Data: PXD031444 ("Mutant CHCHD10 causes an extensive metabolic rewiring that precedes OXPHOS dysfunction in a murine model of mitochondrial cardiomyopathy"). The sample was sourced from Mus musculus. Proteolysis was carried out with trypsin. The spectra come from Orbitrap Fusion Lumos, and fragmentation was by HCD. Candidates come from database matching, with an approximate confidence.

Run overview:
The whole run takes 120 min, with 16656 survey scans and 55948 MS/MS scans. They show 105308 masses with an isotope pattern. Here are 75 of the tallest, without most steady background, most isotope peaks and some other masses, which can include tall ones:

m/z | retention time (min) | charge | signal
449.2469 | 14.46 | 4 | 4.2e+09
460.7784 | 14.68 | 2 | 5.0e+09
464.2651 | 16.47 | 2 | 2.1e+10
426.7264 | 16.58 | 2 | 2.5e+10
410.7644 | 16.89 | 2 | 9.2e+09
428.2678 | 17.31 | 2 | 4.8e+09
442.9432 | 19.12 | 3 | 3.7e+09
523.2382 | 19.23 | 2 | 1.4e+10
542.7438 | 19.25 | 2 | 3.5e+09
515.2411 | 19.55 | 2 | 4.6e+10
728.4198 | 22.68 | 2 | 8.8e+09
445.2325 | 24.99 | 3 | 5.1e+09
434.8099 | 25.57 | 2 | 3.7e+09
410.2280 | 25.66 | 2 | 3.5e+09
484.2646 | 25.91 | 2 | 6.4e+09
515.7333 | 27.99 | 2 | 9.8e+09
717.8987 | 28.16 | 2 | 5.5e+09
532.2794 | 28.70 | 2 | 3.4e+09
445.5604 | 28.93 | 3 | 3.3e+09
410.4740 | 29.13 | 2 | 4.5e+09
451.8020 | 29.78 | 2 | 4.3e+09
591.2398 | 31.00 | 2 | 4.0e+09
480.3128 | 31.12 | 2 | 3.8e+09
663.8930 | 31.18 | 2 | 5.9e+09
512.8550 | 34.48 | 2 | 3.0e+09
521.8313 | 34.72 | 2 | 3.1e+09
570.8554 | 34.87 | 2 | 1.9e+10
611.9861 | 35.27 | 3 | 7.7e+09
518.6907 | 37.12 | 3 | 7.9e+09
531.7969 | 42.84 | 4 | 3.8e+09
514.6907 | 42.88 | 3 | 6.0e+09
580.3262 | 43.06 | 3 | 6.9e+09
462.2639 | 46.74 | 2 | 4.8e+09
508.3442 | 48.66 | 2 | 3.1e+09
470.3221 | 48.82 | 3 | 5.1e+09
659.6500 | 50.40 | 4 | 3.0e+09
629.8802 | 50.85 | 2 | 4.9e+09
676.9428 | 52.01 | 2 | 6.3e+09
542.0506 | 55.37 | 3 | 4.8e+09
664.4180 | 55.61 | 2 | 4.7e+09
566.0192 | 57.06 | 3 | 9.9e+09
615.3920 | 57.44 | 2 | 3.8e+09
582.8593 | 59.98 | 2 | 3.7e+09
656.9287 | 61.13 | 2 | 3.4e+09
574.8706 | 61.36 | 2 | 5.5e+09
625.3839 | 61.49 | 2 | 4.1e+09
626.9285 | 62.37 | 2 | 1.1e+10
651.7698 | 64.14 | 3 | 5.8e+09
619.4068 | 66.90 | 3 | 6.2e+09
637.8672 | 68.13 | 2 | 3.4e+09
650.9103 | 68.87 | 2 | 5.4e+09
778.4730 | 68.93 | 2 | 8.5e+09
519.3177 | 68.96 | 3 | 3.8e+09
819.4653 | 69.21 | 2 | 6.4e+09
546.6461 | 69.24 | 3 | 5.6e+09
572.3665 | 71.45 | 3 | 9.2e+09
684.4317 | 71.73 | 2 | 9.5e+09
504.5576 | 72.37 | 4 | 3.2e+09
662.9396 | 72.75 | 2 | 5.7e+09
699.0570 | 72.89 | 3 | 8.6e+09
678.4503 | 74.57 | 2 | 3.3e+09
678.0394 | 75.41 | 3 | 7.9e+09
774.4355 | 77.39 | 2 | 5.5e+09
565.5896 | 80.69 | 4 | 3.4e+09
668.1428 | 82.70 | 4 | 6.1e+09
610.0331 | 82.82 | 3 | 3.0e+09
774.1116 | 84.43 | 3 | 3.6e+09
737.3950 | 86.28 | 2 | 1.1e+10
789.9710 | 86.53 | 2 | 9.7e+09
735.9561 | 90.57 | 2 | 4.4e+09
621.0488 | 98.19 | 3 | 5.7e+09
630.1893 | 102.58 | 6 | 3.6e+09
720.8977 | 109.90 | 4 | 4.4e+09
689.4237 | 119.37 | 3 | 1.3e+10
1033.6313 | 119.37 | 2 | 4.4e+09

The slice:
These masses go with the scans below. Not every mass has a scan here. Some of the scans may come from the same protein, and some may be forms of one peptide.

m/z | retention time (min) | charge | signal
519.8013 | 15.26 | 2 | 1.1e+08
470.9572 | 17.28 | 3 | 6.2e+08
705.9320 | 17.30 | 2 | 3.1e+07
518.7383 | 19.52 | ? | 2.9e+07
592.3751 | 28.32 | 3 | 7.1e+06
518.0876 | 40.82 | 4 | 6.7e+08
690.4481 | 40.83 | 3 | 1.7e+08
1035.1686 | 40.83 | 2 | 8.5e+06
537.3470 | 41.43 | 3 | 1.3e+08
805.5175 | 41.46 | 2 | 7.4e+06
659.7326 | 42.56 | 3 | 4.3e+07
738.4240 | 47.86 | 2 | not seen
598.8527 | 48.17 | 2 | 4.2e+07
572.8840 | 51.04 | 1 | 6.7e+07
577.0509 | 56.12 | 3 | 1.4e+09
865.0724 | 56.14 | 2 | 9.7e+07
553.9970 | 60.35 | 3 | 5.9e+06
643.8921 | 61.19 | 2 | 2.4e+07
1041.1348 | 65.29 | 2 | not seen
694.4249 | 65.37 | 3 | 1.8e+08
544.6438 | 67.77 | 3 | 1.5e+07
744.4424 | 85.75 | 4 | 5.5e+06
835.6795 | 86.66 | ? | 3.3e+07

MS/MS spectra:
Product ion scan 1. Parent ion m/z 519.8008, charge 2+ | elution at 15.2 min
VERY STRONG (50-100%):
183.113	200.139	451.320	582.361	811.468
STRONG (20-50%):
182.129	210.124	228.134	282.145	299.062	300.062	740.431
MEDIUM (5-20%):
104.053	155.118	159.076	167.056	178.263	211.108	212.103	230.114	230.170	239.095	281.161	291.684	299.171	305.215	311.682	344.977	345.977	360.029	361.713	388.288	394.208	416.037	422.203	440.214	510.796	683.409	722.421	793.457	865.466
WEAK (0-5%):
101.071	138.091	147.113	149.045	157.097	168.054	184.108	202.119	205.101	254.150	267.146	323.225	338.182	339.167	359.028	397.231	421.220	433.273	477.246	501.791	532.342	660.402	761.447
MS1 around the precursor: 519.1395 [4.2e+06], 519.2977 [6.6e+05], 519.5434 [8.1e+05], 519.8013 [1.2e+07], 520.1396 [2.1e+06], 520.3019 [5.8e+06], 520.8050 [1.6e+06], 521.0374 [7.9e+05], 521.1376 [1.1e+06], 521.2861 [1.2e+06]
Assigned peaks: 451.32 is y1 | 582.36 is y2 | 683.41 is y3 | 740.43 is y4 | 811.47 is y5 | 228.13 is b2 | 299.17 is b3 | 722.42 is y4-H2O | 361.71 is y4-H2O++ | 793.46 is y5-H2O | 397.23 is y5-H2O++ | 210.12 is b2-H2O | 211.11 is b2-NH3 | 281.16 is b3-H2O | 282.15 is b3-NH3 | 338.18 is b4-H2O | 339.17 is b4-NH3 | 440.21 is b5-NH3 | 101.07 is a1 | 200.14 is a2 | 510.80 is precursor-H2O++ | 159.08 is int GT | 212.10 is int AGT-H2O | 230.11 is int AGT | 104.05 is imm M | 305.22 is tag ion
Plausible peptides: {"QVAGTMK(tmtpro)": 0.99}
From: ATP synthase F(1) complex subunit alpha, mitochondrial (Atp5f1a, Q03265)

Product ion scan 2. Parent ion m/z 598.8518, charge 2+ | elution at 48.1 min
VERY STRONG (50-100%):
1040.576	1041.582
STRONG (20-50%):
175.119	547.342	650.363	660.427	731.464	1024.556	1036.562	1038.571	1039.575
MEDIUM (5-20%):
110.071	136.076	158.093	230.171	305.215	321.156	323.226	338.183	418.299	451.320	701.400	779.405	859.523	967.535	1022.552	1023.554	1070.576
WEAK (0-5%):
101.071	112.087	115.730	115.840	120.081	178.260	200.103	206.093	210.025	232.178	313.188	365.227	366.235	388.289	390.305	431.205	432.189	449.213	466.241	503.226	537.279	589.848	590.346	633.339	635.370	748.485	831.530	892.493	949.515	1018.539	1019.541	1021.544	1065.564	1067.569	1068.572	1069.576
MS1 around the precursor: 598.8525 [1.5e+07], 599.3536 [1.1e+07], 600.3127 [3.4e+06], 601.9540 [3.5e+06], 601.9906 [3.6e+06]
Assigned peaks: 175.12 is y1 | 338.18 is y2 | 466.24 is y3 | 537.28 is y4 | 650.36 is y5 | 779.41 is y6 | 418.30 is b1 | 547.34 is b2 | 660.43 is b3 | 731.46 is b4 | 859.52 is b5 | 158.09 is y1-NH3 | 321.16 is y2-NH3 | 449.21 is y3-NH3 | 633.34 is y5-NH3 | 390.31 is a1 | 831.53 is a5 | 589.85 is precursor-H2O++ | 313.19 is int LAQ | 101.07 is imm Q | 112.09 is imm R-NH3 | 136.08 is imm Y | 305.22 is tag ion | 590.35 is precursor-H2O++ isotope
Plausible peptides: {"(tmtpro)-LELAQYR": 0.99}
From: ATP synthase F(1) complex subunit alpha, mitochondrial (Atp5f1a, Q03265)

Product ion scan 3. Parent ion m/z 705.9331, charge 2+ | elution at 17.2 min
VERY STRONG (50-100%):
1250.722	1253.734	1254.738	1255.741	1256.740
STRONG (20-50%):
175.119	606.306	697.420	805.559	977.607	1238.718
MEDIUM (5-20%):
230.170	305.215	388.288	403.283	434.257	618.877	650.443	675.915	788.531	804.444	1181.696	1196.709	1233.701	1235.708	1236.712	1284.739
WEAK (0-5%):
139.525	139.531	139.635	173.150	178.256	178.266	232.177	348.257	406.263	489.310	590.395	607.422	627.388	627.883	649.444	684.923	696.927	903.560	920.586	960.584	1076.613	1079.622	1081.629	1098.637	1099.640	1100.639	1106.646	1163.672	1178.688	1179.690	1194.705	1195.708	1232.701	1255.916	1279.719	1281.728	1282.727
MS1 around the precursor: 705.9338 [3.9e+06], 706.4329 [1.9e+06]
Assigned peaks: 175.12 is y1 | 607.42 is y2 | 805.56 is y4 | 403.28 is y4++ | 920.59 is y5 | 977.61 is y6 | 489.31 is y6++ | 434.26 is b1 | 606.31 is b3 | 804.44 is b5 | 618.88 is b6++ | 590.40 is y2-NH3 | 788.53 is y4-NH3 | 903.56 is y5-NH3 | 960.58 is y6-NH3 | 406.26 is a1 | 696.93 is precursor-H2O++ | 697.42 is precursor-NH3++ | 305.22 is tag ion
Plausible peptides: {"(tmtpro)-EGDVVK(tmtpro)R": 0.98}
From: ATP synthase F(1) complex subunit alpha, mitochondrial (Atp5f1a, Q03265)

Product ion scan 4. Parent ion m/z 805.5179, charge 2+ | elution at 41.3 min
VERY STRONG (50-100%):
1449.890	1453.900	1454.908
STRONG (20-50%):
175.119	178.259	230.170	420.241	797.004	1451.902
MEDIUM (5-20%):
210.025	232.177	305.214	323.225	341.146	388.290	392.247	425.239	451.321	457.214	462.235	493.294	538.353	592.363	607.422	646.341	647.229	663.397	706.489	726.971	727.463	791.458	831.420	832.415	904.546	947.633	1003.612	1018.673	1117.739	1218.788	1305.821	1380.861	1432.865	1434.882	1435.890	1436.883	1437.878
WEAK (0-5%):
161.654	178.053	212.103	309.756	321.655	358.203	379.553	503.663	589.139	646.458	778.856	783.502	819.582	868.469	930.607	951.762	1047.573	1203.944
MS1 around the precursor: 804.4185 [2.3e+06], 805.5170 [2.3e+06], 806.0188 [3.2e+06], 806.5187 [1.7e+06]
Assigned peaks: 175.12 is y1 | 607.42 is y2 | 706.49 is y3 | 819.58 is y4 | 947.63 is y5 | 1018.67 is y6 | 1117.74 is y7 | 1218.79 is y8 | 392.25 is b1 | 493.29 is b2 | 592.36 is b3 | 663.40 is b4 | 791.46 is b5 | 904.55 is b6 | 1003.61 is b7 | 930.61 is y5-NH3 | 797.00 is precursor-NH3++ | 305.21 is tag ion
Plausible peptides: {"(tmtpro)-STVAQLVK(tmtpro)R": 0.99}
From: ATP synthase F(1) complex subunit alpha, mitochondrial (Atp5f1a, Q03265)

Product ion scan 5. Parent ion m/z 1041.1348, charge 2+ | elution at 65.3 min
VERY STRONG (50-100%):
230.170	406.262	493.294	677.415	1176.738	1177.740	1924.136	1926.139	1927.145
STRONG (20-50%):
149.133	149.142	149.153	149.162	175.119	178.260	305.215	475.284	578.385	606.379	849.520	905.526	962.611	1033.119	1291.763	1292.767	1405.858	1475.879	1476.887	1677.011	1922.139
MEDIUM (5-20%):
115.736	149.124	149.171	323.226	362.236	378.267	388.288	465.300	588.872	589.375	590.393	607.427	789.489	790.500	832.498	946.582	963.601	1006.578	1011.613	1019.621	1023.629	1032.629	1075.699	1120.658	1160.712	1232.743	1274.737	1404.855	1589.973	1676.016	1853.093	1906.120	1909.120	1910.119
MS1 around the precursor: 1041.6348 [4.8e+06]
Assigned peaks: 175.12 is y1 | 849.52 is y4 | 962.61 is y5 | 1075.70 is y6 | 1176.74 is y7 | 588.87 is y7++ | 1291.76 is y8 | 1404.86 is y9 | 1475.88 is y10 | 1676.02 is y12 | 406.26 is b1 | 493.29 is b2 | 606.38 is b3 | 677.42 is b4 | 790.50 is b5 | 905.53 is b6 | 1006.58 is b7 | 1232.74 is b9 | 590.39 is y2-NH3 | 832.50 is y4-NH3 | 1274.74 is y8-NH3 | 475.28 is b2-H2O | 378.27 is a1 | 465.30 is a2 | 578.39 is a3 | 1032.63 is precursor-NH3++ | 305.22 is tag ion | 589.38 is y7++ isotope | 1177.74 is y7 isotope | 1292.77 is y8 isotope | 1476.89 is y10 isotope
Plausible peptides: {"(tmtpro)-TSIAIDTIINQK(tmtpro)R": 0.99}
From: ATP synthase F(1) complex subunit alpha, mitochondrial (Atp5f1a, Q03265)

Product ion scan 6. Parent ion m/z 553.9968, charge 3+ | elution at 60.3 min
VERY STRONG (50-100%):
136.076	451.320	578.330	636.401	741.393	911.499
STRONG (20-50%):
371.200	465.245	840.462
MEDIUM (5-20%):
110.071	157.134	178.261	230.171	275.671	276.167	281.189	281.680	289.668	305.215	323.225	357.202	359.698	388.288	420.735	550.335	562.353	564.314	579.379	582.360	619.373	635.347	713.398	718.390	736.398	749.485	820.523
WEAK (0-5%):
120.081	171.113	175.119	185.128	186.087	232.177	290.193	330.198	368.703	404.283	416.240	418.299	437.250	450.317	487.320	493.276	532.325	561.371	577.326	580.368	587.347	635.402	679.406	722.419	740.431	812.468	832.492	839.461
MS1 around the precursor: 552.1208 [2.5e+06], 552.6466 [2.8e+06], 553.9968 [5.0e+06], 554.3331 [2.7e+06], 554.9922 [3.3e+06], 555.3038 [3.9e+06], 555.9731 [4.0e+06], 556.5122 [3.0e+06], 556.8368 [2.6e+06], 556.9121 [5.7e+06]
Assigned peaks: 451.32 is y1 | 579.38 is y2 | 290.19 is y2++ | 636.40 is y3 | 749.49 is y4 | 820.52 is y5 | 465.25 is b1 | 578.33 is b2 | 741.39 is b3 | 840.46 is b4 | 911.50 is b5 | 561.37 is y2-H2O | 562.35 is y2-NH3 | 281.68 is y2-NH3++ | 619.37 is y3-NH3 | 437.25 is a1 | 550.34 is a2 | 713.40 is a3 | 812.47 is a4 | 157.13 is int AI-CO | 171.11 is int VA | 185.13 is int AI | 186.09 is int GQ | 136.08 is imm Y | 305.22 is tag ion
Plausible peptides: {"(tmtpro)-C(cam)IYVAIGQK(tmtpro)": 0.99}
From: ATP synthase F(1) complex subunit alpha, mitochondrial (Atp5f1a, Q03265)

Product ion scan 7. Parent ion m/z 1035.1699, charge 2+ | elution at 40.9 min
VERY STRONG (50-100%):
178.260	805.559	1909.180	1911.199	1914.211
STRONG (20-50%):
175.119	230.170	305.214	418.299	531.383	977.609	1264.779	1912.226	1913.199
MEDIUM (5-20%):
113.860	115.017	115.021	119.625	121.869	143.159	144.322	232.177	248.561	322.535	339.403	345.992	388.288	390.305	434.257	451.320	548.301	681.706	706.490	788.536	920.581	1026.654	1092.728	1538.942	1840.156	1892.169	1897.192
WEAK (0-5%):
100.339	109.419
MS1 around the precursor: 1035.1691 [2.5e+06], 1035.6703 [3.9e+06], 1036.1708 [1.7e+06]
Compared with scan 3, the neutral mass is about 658.47 Da heavier. Recurring here: scan 3's y1, y4, y5 and y6. Shifted by that mass: scan 3's b1 to 1092.73 (b4 here), b3 to 1264.78 (b6 here).
Assigned peaks: 175.12 is y1 | 706.49 is y3 | 805.56 is y4 | 920.58 is y5 | 977.61 is y6 | 1538.94 is y8 | 418.30 is b1 | 531.38 is b2 | 1092.73 is b4 | 1264.78 is b6 | 788.54 is y4-NH3 | 390.31 is a1 | 1026.65 is precursor-NH3++ | 305.21 is tag ion
Plausible peptides: {"(tmtpro)-LIK(tmtpro)EGDVVK(tmtpro)R": 0.99}
From: ATP synthase F(1) complex subunit alpha, mitochondrial (Atp5f1a, Q03265)

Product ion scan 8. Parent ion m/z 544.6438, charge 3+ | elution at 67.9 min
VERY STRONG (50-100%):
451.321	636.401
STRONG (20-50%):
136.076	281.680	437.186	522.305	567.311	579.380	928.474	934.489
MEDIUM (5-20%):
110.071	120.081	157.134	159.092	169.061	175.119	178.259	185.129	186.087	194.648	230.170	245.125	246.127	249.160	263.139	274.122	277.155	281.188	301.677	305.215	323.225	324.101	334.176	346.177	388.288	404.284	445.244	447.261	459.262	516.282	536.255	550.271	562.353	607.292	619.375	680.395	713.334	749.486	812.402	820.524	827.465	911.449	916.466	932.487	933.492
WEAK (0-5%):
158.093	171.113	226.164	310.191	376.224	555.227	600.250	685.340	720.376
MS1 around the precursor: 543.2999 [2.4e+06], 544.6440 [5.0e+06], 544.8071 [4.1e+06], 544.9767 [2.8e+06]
Against scan 6, the neutral mass is about 28.06 Da lighter. Shared peaks include that scan's y1, y2, y3, y4 and y5. Shifted by that mass: scan 6's b1 to 437.19 (b3 here), b2 to 550.27 (b4 here), b3 to 713.33 (b5 here), b4 to 812.40 (b6 here).
Assigned peaks: 451.32 is y1 | 226.16 is y1++ | 579.38 is y2 | 636.40 is y3 | 749.49 is y4 | 820.52 is y5 | 277.16 is b2 | 437.19 is b3 | 550.27 is b4 | 713.33 is b5 | 812.40 is b6 | 562.35 is y2-NH3 | 281.68 is y2-NH3++ | 619.38 is y3-NH3 | 310.19 is y3-NH3++ | 249.16 is a2 | 685.34 is a5 | 157.13 is int AI-CO | 158.09 is int GQ-CO | 171.11 is int VA | 185.13 is int AI | 186.09 is int GQ | 246.13 is int C(cam)I-CO | 263.14 is int YV | 274.12 is int C(cam)I | 324.10 is int YC(cam) | 334.18 is int YVA | 376.22 is int IYV | 447.26 is int IYVA | 536.26 is int C(cam)IYV | 600.25 is int YC(cam)IY | 136.08 is imm Y | 305.22 is tag ion
Plausible peptides: {"LYC(cam)IYVAIGQK(tmtpro)": 0.99}
From: ATP synthase F(1) complex subunit alpha, mitochondrial (Atp5f1a, Q03265)

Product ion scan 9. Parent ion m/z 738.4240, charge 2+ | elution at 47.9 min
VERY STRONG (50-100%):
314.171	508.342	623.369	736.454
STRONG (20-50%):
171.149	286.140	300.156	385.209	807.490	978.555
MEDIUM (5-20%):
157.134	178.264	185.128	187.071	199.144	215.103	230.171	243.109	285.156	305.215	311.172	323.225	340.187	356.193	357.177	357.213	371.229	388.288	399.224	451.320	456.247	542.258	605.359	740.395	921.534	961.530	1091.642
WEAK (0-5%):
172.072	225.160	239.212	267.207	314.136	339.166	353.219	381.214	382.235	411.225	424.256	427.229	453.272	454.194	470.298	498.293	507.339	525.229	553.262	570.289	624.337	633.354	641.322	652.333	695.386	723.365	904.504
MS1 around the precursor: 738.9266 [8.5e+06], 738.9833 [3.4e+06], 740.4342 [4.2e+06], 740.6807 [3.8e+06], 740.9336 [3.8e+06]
Assigned peaks: 451.32 is y1 | 508.34 is y2 | 623.37 is y3 | 736.45 is y4 | 807.49 is y5 | 921.53 is y6 | 978.56 is y7 | 1091.64 is y8 | 199.14 is b2 | 314.17 is b3 | 385.21 is b4 | 498.29 is b5 | 740.40 is b8 | 605.36 is y3-H2O | 904.50 is y6-NH3 | 961.53 is y7-NH3 | 652.33 is b7-NH3 | 723.37 is b8-NH3 | 171.15 is a2 | 357.21 is a4 | 470.30 is a5 | 157.13 is int AL-CO | 172.07 is int GN | 185.13 is int AL | 187.07 is int DA | 215.10 is int VD | 243.11 is int GNA | 285.16 is int LGN | 286.14 is int VDA | 300.16 is int DAL | 356.19 is int ALGN | 357.18 is int DALG | 399.22 is int VDAL | 305.22 is tag ion
Plausible peptides: {"VVDALGNAIDGK(tmtpro)": 0.99}
From: ATP synthase F(1) complex subunit alpha, mitochondrial (Atp5f1a, Q03265)

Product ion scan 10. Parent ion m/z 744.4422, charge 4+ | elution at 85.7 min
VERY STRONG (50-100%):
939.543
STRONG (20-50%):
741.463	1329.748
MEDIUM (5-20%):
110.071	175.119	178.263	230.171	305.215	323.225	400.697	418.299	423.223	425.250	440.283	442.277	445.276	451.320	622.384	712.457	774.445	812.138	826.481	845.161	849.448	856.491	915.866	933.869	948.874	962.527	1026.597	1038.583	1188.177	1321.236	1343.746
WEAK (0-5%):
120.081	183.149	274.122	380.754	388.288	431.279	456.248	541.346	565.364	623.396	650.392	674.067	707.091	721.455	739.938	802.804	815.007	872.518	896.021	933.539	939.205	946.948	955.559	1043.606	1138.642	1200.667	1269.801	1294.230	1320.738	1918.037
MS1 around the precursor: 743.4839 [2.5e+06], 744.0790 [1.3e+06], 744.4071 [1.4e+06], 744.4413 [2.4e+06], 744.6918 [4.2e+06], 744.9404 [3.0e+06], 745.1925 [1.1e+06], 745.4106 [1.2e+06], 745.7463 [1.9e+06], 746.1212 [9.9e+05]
Assigned peaks: 175.12 is y1 | 442.28 is y4 | 541.35 is y5 | 741.46 is y7 | 856.49 is y8 | 955.56 is y9 | 1026.60 is y10 | 815.01 is y13++ | 1043.61 is y17++ | 418.30 is b1 | 380.75 is b4++ | 445.28 is b5++ | 650.39 is b12+++ | 674.07 is b13+++ | 707.09 is b14+++ | 774.45 is b16+++ | 812.14 is b17+++ | 845.16 is b18+++ | 425.25 is y4-NH3 | 872.52 is b5-NH3 | 739.94 is precursor-H2O++++ | 305.22 is tag ion
Plausible peptides: {"(tmtpro)-ISVREPMQTGIK(tmtpro)AVDSLVPIGR": 0.99}
From: ATP synthase F(1) complex subunit alpha, mitochondrial (Atp5f1a, Q03265)

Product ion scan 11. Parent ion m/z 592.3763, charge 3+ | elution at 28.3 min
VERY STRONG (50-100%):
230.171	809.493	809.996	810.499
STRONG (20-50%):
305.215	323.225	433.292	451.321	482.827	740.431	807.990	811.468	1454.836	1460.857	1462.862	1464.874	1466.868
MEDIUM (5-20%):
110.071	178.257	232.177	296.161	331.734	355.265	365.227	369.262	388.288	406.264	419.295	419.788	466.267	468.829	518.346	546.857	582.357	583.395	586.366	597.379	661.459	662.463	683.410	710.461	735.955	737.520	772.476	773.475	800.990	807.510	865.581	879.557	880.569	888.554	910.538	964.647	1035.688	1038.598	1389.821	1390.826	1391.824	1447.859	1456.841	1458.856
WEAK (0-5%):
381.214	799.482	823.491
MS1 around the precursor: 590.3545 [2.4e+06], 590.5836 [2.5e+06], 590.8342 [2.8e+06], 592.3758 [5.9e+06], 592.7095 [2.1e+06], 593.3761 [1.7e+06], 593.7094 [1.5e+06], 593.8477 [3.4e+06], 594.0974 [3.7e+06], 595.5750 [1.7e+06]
Compared with scan 1, this peptide measures about 736.52 Da heavier. Recurring here: scan 1's y1, y2, y3, y4 and y5. Moved by the same mass: that scan's b2 to 964.65 (b3 here), b3 to 1035.69 (b4 here).
Assigned peaks: 451.32 is y1 | 582.36 is y2 | 683.41 is y3 | 740.43 is y4 | 811.47 is y5 | 910.54 is y6 | 1038.60 is y7 | 737.52 is b1 | 369.26 is b1++ | 865.58 is b2 | 433.29 is b2++ | 964.65 is b3 | 482.83 is b3++ | 1035.69 is b4 | 518.35 is b4++ | 546.86 is b5++ | 597.38 is b6++ | 586.37 is precursor-H2O+++ | 305.22 is tag ion
Plausible peptides: {"(tmtpro)-K(tmtpro)QVAGTMK(tmtpro)": 0.99}
From: ATP synthase F(1) complex subunit alpha, mitochondrial (Atp5f1a, Q03265)

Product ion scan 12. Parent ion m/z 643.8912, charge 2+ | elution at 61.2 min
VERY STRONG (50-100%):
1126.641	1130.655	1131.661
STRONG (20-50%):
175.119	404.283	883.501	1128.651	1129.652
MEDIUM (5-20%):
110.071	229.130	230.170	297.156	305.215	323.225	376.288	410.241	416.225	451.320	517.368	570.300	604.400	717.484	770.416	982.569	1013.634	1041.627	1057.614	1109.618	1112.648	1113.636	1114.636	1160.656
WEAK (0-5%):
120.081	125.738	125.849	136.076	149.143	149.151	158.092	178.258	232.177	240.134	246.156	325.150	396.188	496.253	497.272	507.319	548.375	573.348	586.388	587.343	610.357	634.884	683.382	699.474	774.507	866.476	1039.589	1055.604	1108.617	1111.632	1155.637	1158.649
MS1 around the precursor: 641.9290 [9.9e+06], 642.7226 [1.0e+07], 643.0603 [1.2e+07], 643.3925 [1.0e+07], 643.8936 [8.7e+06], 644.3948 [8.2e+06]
Assigned peaks: 175.12 is y1 | 246.16 is y2 | 570.30 is y6 | 683.38 is y7 | 770.42 is y8 | 883.50 is y9 | 404.28 is b1 | 517.37 is b2 | 604.40 is b3 | 717.48 is b4 | 774.51 is b5 | 1041.63 is b8 | 158.09 is y1-NH3 | 229.13 is y2-NH3 | 496.25 is y5-NH3 | 866.48 is y9-NH3 | 586.39 is b3-H2O | 699.47 is b4-H2O | 376.29 is a1 | 1013.63 is a8 | 634.88 is precursor-H2O++ | 325.15 is int IGD(-h2o)G | 305.22 is tag ion
Plausible peptides: {"(tmtpro)-VLSIGD(-h2o)GIAR": 0.85, "another sequence or form": 0.15}
From: ATP synthase F(1) complex subunit alpha, mitochondrial (Atp5f1a, Q03265)

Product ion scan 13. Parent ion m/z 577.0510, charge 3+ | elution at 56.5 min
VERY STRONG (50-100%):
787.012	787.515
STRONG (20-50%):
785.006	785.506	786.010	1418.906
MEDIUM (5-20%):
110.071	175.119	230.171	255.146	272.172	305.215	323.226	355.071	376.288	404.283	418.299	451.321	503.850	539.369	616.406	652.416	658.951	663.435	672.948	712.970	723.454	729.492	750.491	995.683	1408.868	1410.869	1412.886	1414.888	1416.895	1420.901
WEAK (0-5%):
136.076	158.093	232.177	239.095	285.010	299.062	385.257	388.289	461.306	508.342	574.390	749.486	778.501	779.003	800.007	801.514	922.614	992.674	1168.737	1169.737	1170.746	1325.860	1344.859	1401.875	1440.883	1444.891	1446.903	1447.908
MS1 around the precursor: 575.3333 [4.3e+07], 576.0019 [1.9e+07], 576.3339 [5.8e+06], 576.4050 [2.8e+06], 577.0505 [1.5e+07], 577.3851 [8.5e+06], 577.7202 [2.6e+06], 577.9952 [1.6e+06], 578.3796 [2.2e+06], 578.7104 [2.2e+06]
Assigned peaks: 175.12 is y1 | 272.17 is y2 | 385.26 is y3 | 652.42 is y6 | 723.45 is y7 | 1325.86 is y10 | 663.44 is y10++ | 404.28 is b1 | 461.31 is b2 | 574.39 is b3 | 503.85 is b4++ | 539.37 is b5++ | 616.41 is b7++ | 672.95 is b8++ | 729.49 is b9++ | 158.09 is y1-NH3 | 255.15 is y2-NH3 | 376.29 is a1 | 305.22 is tag ion
Plausible peptides: {"(tmtpro)-VGLK(tmtpro)APGIIPR": 0.99}
From: ATP synthase F(1) complex subunit alpha, mitochondrial (Atp5f1a, Q03265)

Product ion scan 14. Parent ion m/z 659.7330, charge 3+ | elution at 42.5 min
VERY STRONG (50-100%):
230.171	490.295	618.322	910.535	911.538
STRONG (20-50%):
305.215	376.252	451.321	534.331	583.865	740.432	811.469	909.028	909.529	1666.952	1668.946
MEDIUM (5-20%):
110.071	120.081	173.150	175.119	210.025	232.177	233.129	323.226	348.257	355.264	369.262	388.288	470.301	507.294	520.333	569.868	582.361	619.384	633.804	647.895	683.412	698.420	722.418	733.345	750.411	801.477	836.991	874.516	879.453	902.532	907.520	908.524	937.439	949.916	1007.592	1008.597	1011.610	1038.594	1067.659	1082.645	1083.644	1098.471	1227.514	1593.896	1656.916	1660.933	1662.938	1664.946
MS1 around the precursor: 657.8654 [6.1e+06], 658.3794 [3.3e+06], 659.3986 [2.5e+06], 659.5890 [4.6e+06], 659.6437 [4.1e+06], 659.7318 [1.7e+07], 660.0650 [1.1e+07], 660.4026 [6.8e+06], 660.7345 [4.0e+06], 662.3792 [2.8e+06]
Compared with scan 11, this peptide measures about 202.07 Da heavier. Shared peaks include scan 11's y1, y2, y3, y4, y5, y6 and y7. Moved by the same mass, divided by the ion's charge: that scan's b1++ to 470.30 (b3++ here), b2 to 1067.66 (b4 here), b2++ to 534.33 (b4++ here), b3++ to 583.87 (b5++ here), b4++ to 619.38 (b6++ here).
Assigned peaks: 451.32 is y1 | 582.36 is y2 | 683.41 is y3 | 740.43 is y4 | 811.47 is y5 | 910.54 is y6 | 1038.59 is y7 | 801.48 is y9++ | 376.25 is b1 | 507.29 is b2 | 470.30 is b3++ | 1067.66 is b4 | 534.33 is b4++ | 583.87 is b5++ | 619.38 is b6++ | 647.90 is b7++ | 698.42 is b8++ | 722.42 is y4-H2O | 348.26 is a1 | 305.22 is tag ion
Plausible peptides: {"(tmtpro)-AMK(tmtpro)QVAGTMK(tmtpro)": 0.99}
From: ATP synthase F(1) complex subunit alpha, mitochondrial (Atp5f1a, Q03265)
Likely interfering peptide: (tmtpro)-ANPYEC(cam)GFDPTSSAR (3+, m/z 659.31): 175.12 is y1 | 490.30 is b2 | 618.32 is y6 | 733.35 is y7 | 750.41 is b4 | 879.45 is b5 | 937.44 is y9

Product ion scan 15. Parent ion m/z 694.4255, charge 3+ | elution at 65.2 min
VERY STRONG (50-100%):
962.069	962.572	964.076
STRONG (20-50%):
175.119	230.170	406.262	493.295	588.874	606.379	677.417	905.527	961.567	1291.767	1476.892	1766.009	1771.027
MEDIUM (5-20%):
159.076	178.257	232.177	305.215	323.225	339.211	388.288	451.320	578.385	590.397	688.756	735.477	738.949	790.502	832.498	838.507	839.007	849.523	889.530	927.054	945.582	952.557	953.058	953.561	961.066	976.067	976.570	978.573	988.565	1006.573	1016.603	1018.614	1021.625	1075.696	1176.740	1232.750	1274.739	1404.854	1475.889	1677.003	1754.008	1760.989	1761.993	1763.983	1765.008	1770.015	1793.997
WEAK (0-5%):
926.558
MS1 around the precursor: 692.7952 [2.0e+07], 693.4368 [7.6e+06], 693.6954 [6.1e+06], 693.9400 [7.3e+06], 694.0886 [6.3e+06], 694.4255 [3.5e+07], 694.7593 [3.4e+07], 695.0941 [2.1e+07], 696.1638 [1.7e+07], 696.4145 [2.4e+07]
The same neutral mass as scan 5, in a different charge state and at about the same time. Recurring here: that scan's y1, y4, y6, y7, y7++, y8, y9 and y10.
Assigned peaks: 175.12 is y1 | 735.48 is y3 | 849.52 is y4 | 1075.70 is y6 | 1176.74 is y7 | 588.87 is y7++ | 1291.77 is y8 | 1404.85 is y9 | 1475.89 is y10 | 838.51 is y12++ | 406.26 is b1 | 493.30 is b2 | 606.38 is b3 | 677.42 is b4 | 790.50 is b5 | 905.53 is b6 | 1006.57 is b7 | 1232.75 is b9 | 590.40 is y2-NH3 | 832.50 is y4-NH3 | 945.58 is y5-NH3 | 1274.74 is y8-NH3 | 988.57 is b7-H2O | 578.39 is a3 | 688.76 is precursor-NH3+++ | 305.22 is tag ion | 839.01 is y12++ isotope | 1476.89 is y10 isotope
Plausible peptides: {"(tmtpro)-TSIAIDTIINQK(tmtpro)R": 0.99}
From: ATP synthase F(1) complex subunit alpha, mitochondrial (Atp5f1a, Q03265)

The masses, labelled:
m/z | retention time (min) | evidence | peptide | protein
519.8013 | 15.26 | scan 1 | QVAGTMK(tmtpro) | Atp5f1a
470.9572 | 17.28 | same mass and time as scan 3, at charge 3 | (tmtpro)-EGDVVK(tmtpro)R | Atp5f1a
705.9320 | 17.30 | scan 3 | (tmtpro)-EGDVVK(tmtpro)R | Atp5f1a
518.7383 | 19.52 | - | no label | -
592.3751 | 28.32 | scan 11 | (tmtpro)-K(tmtpro)QVAGTMK(tmtpro) | Atp5f1a
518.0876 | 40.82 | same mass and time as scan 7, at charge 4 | (tmtpro)-LIK(tmtpro)EGDVVK(tmtpro)R | Atp5f1a
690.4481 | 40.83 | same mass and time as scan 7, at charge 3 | (tmtpro)-LIK(tmtpro)EGDVVK(tmtpro)R | Atp5f1a
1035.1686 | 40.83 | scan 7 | (tmtpro)-LIK(tmtpro)EGDVVK(tmtpro)R | Atp5f1a
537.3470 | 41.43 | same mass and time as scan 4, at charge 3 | (tmtpro)-STVAQLVK(tmtpro)R | Atp5f1a
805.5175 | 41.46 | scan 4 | (tmtpro)-STVAQLVK(tmtpro)R | Atp5f1a
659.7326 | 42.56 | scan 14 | (tmtpro)-AMK(tmtpro)QVAGTMK(tmtpro) | Atp5f1a
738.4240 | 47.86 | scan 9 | VVDALGNAIDGK(tmtpro) | Atp5f1a
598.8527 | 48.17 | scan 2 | (tmtpro)-LELAQYR | Atp5f1a
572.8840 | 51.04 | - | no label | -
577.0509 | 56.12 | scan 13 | (tmtpro)-VGLK(tmtpro)APGIIPR | Atp5f1a
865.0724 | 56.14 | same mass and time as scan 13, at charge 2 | (tmtpro)-VGLK(tmtpro)APGIIPR | Atp5f1a
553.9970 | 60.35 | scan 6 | (tmtpro)-C(cam)IYVAIGQK(tmtpro) | Atp5f1a
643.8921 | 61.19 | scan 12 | (tmtpro)-VLSIGD(-h2o)GIAR | Atp5f1a
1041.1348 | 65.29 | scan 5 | (tmtpro)-TSIAIDTIINQK(tmtpro)R | Atp5f1a
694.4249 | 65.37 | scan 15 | (tmtpro)-TSIAIDTIINQK(tmtpro)R | Atp5f1a
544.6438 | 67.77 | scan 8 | LYC(cam)IYVAIGQK(tmtpro) | Atp5f1a
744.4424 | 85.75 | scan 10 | (tmtpro)-ISVREPMQTGIK(tmtpro)AVDSLVPIGR | Atp5f1a
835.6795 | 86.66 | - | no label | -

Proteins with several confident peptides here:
- Scans 1, 2, 3, 4, 5, 6, 7, 8, 9, 10, 11, 12, 13, 14 and 15: 14 peptides of ATP synthase F(1) complex subunit alpha, mitochondrial (Atp5f1a, Q03265). These scans cover residues 74-83, 124-133, 150-161, 172-204, 219-231, 242-252, 254-262 and 425-441 of its 553 residues.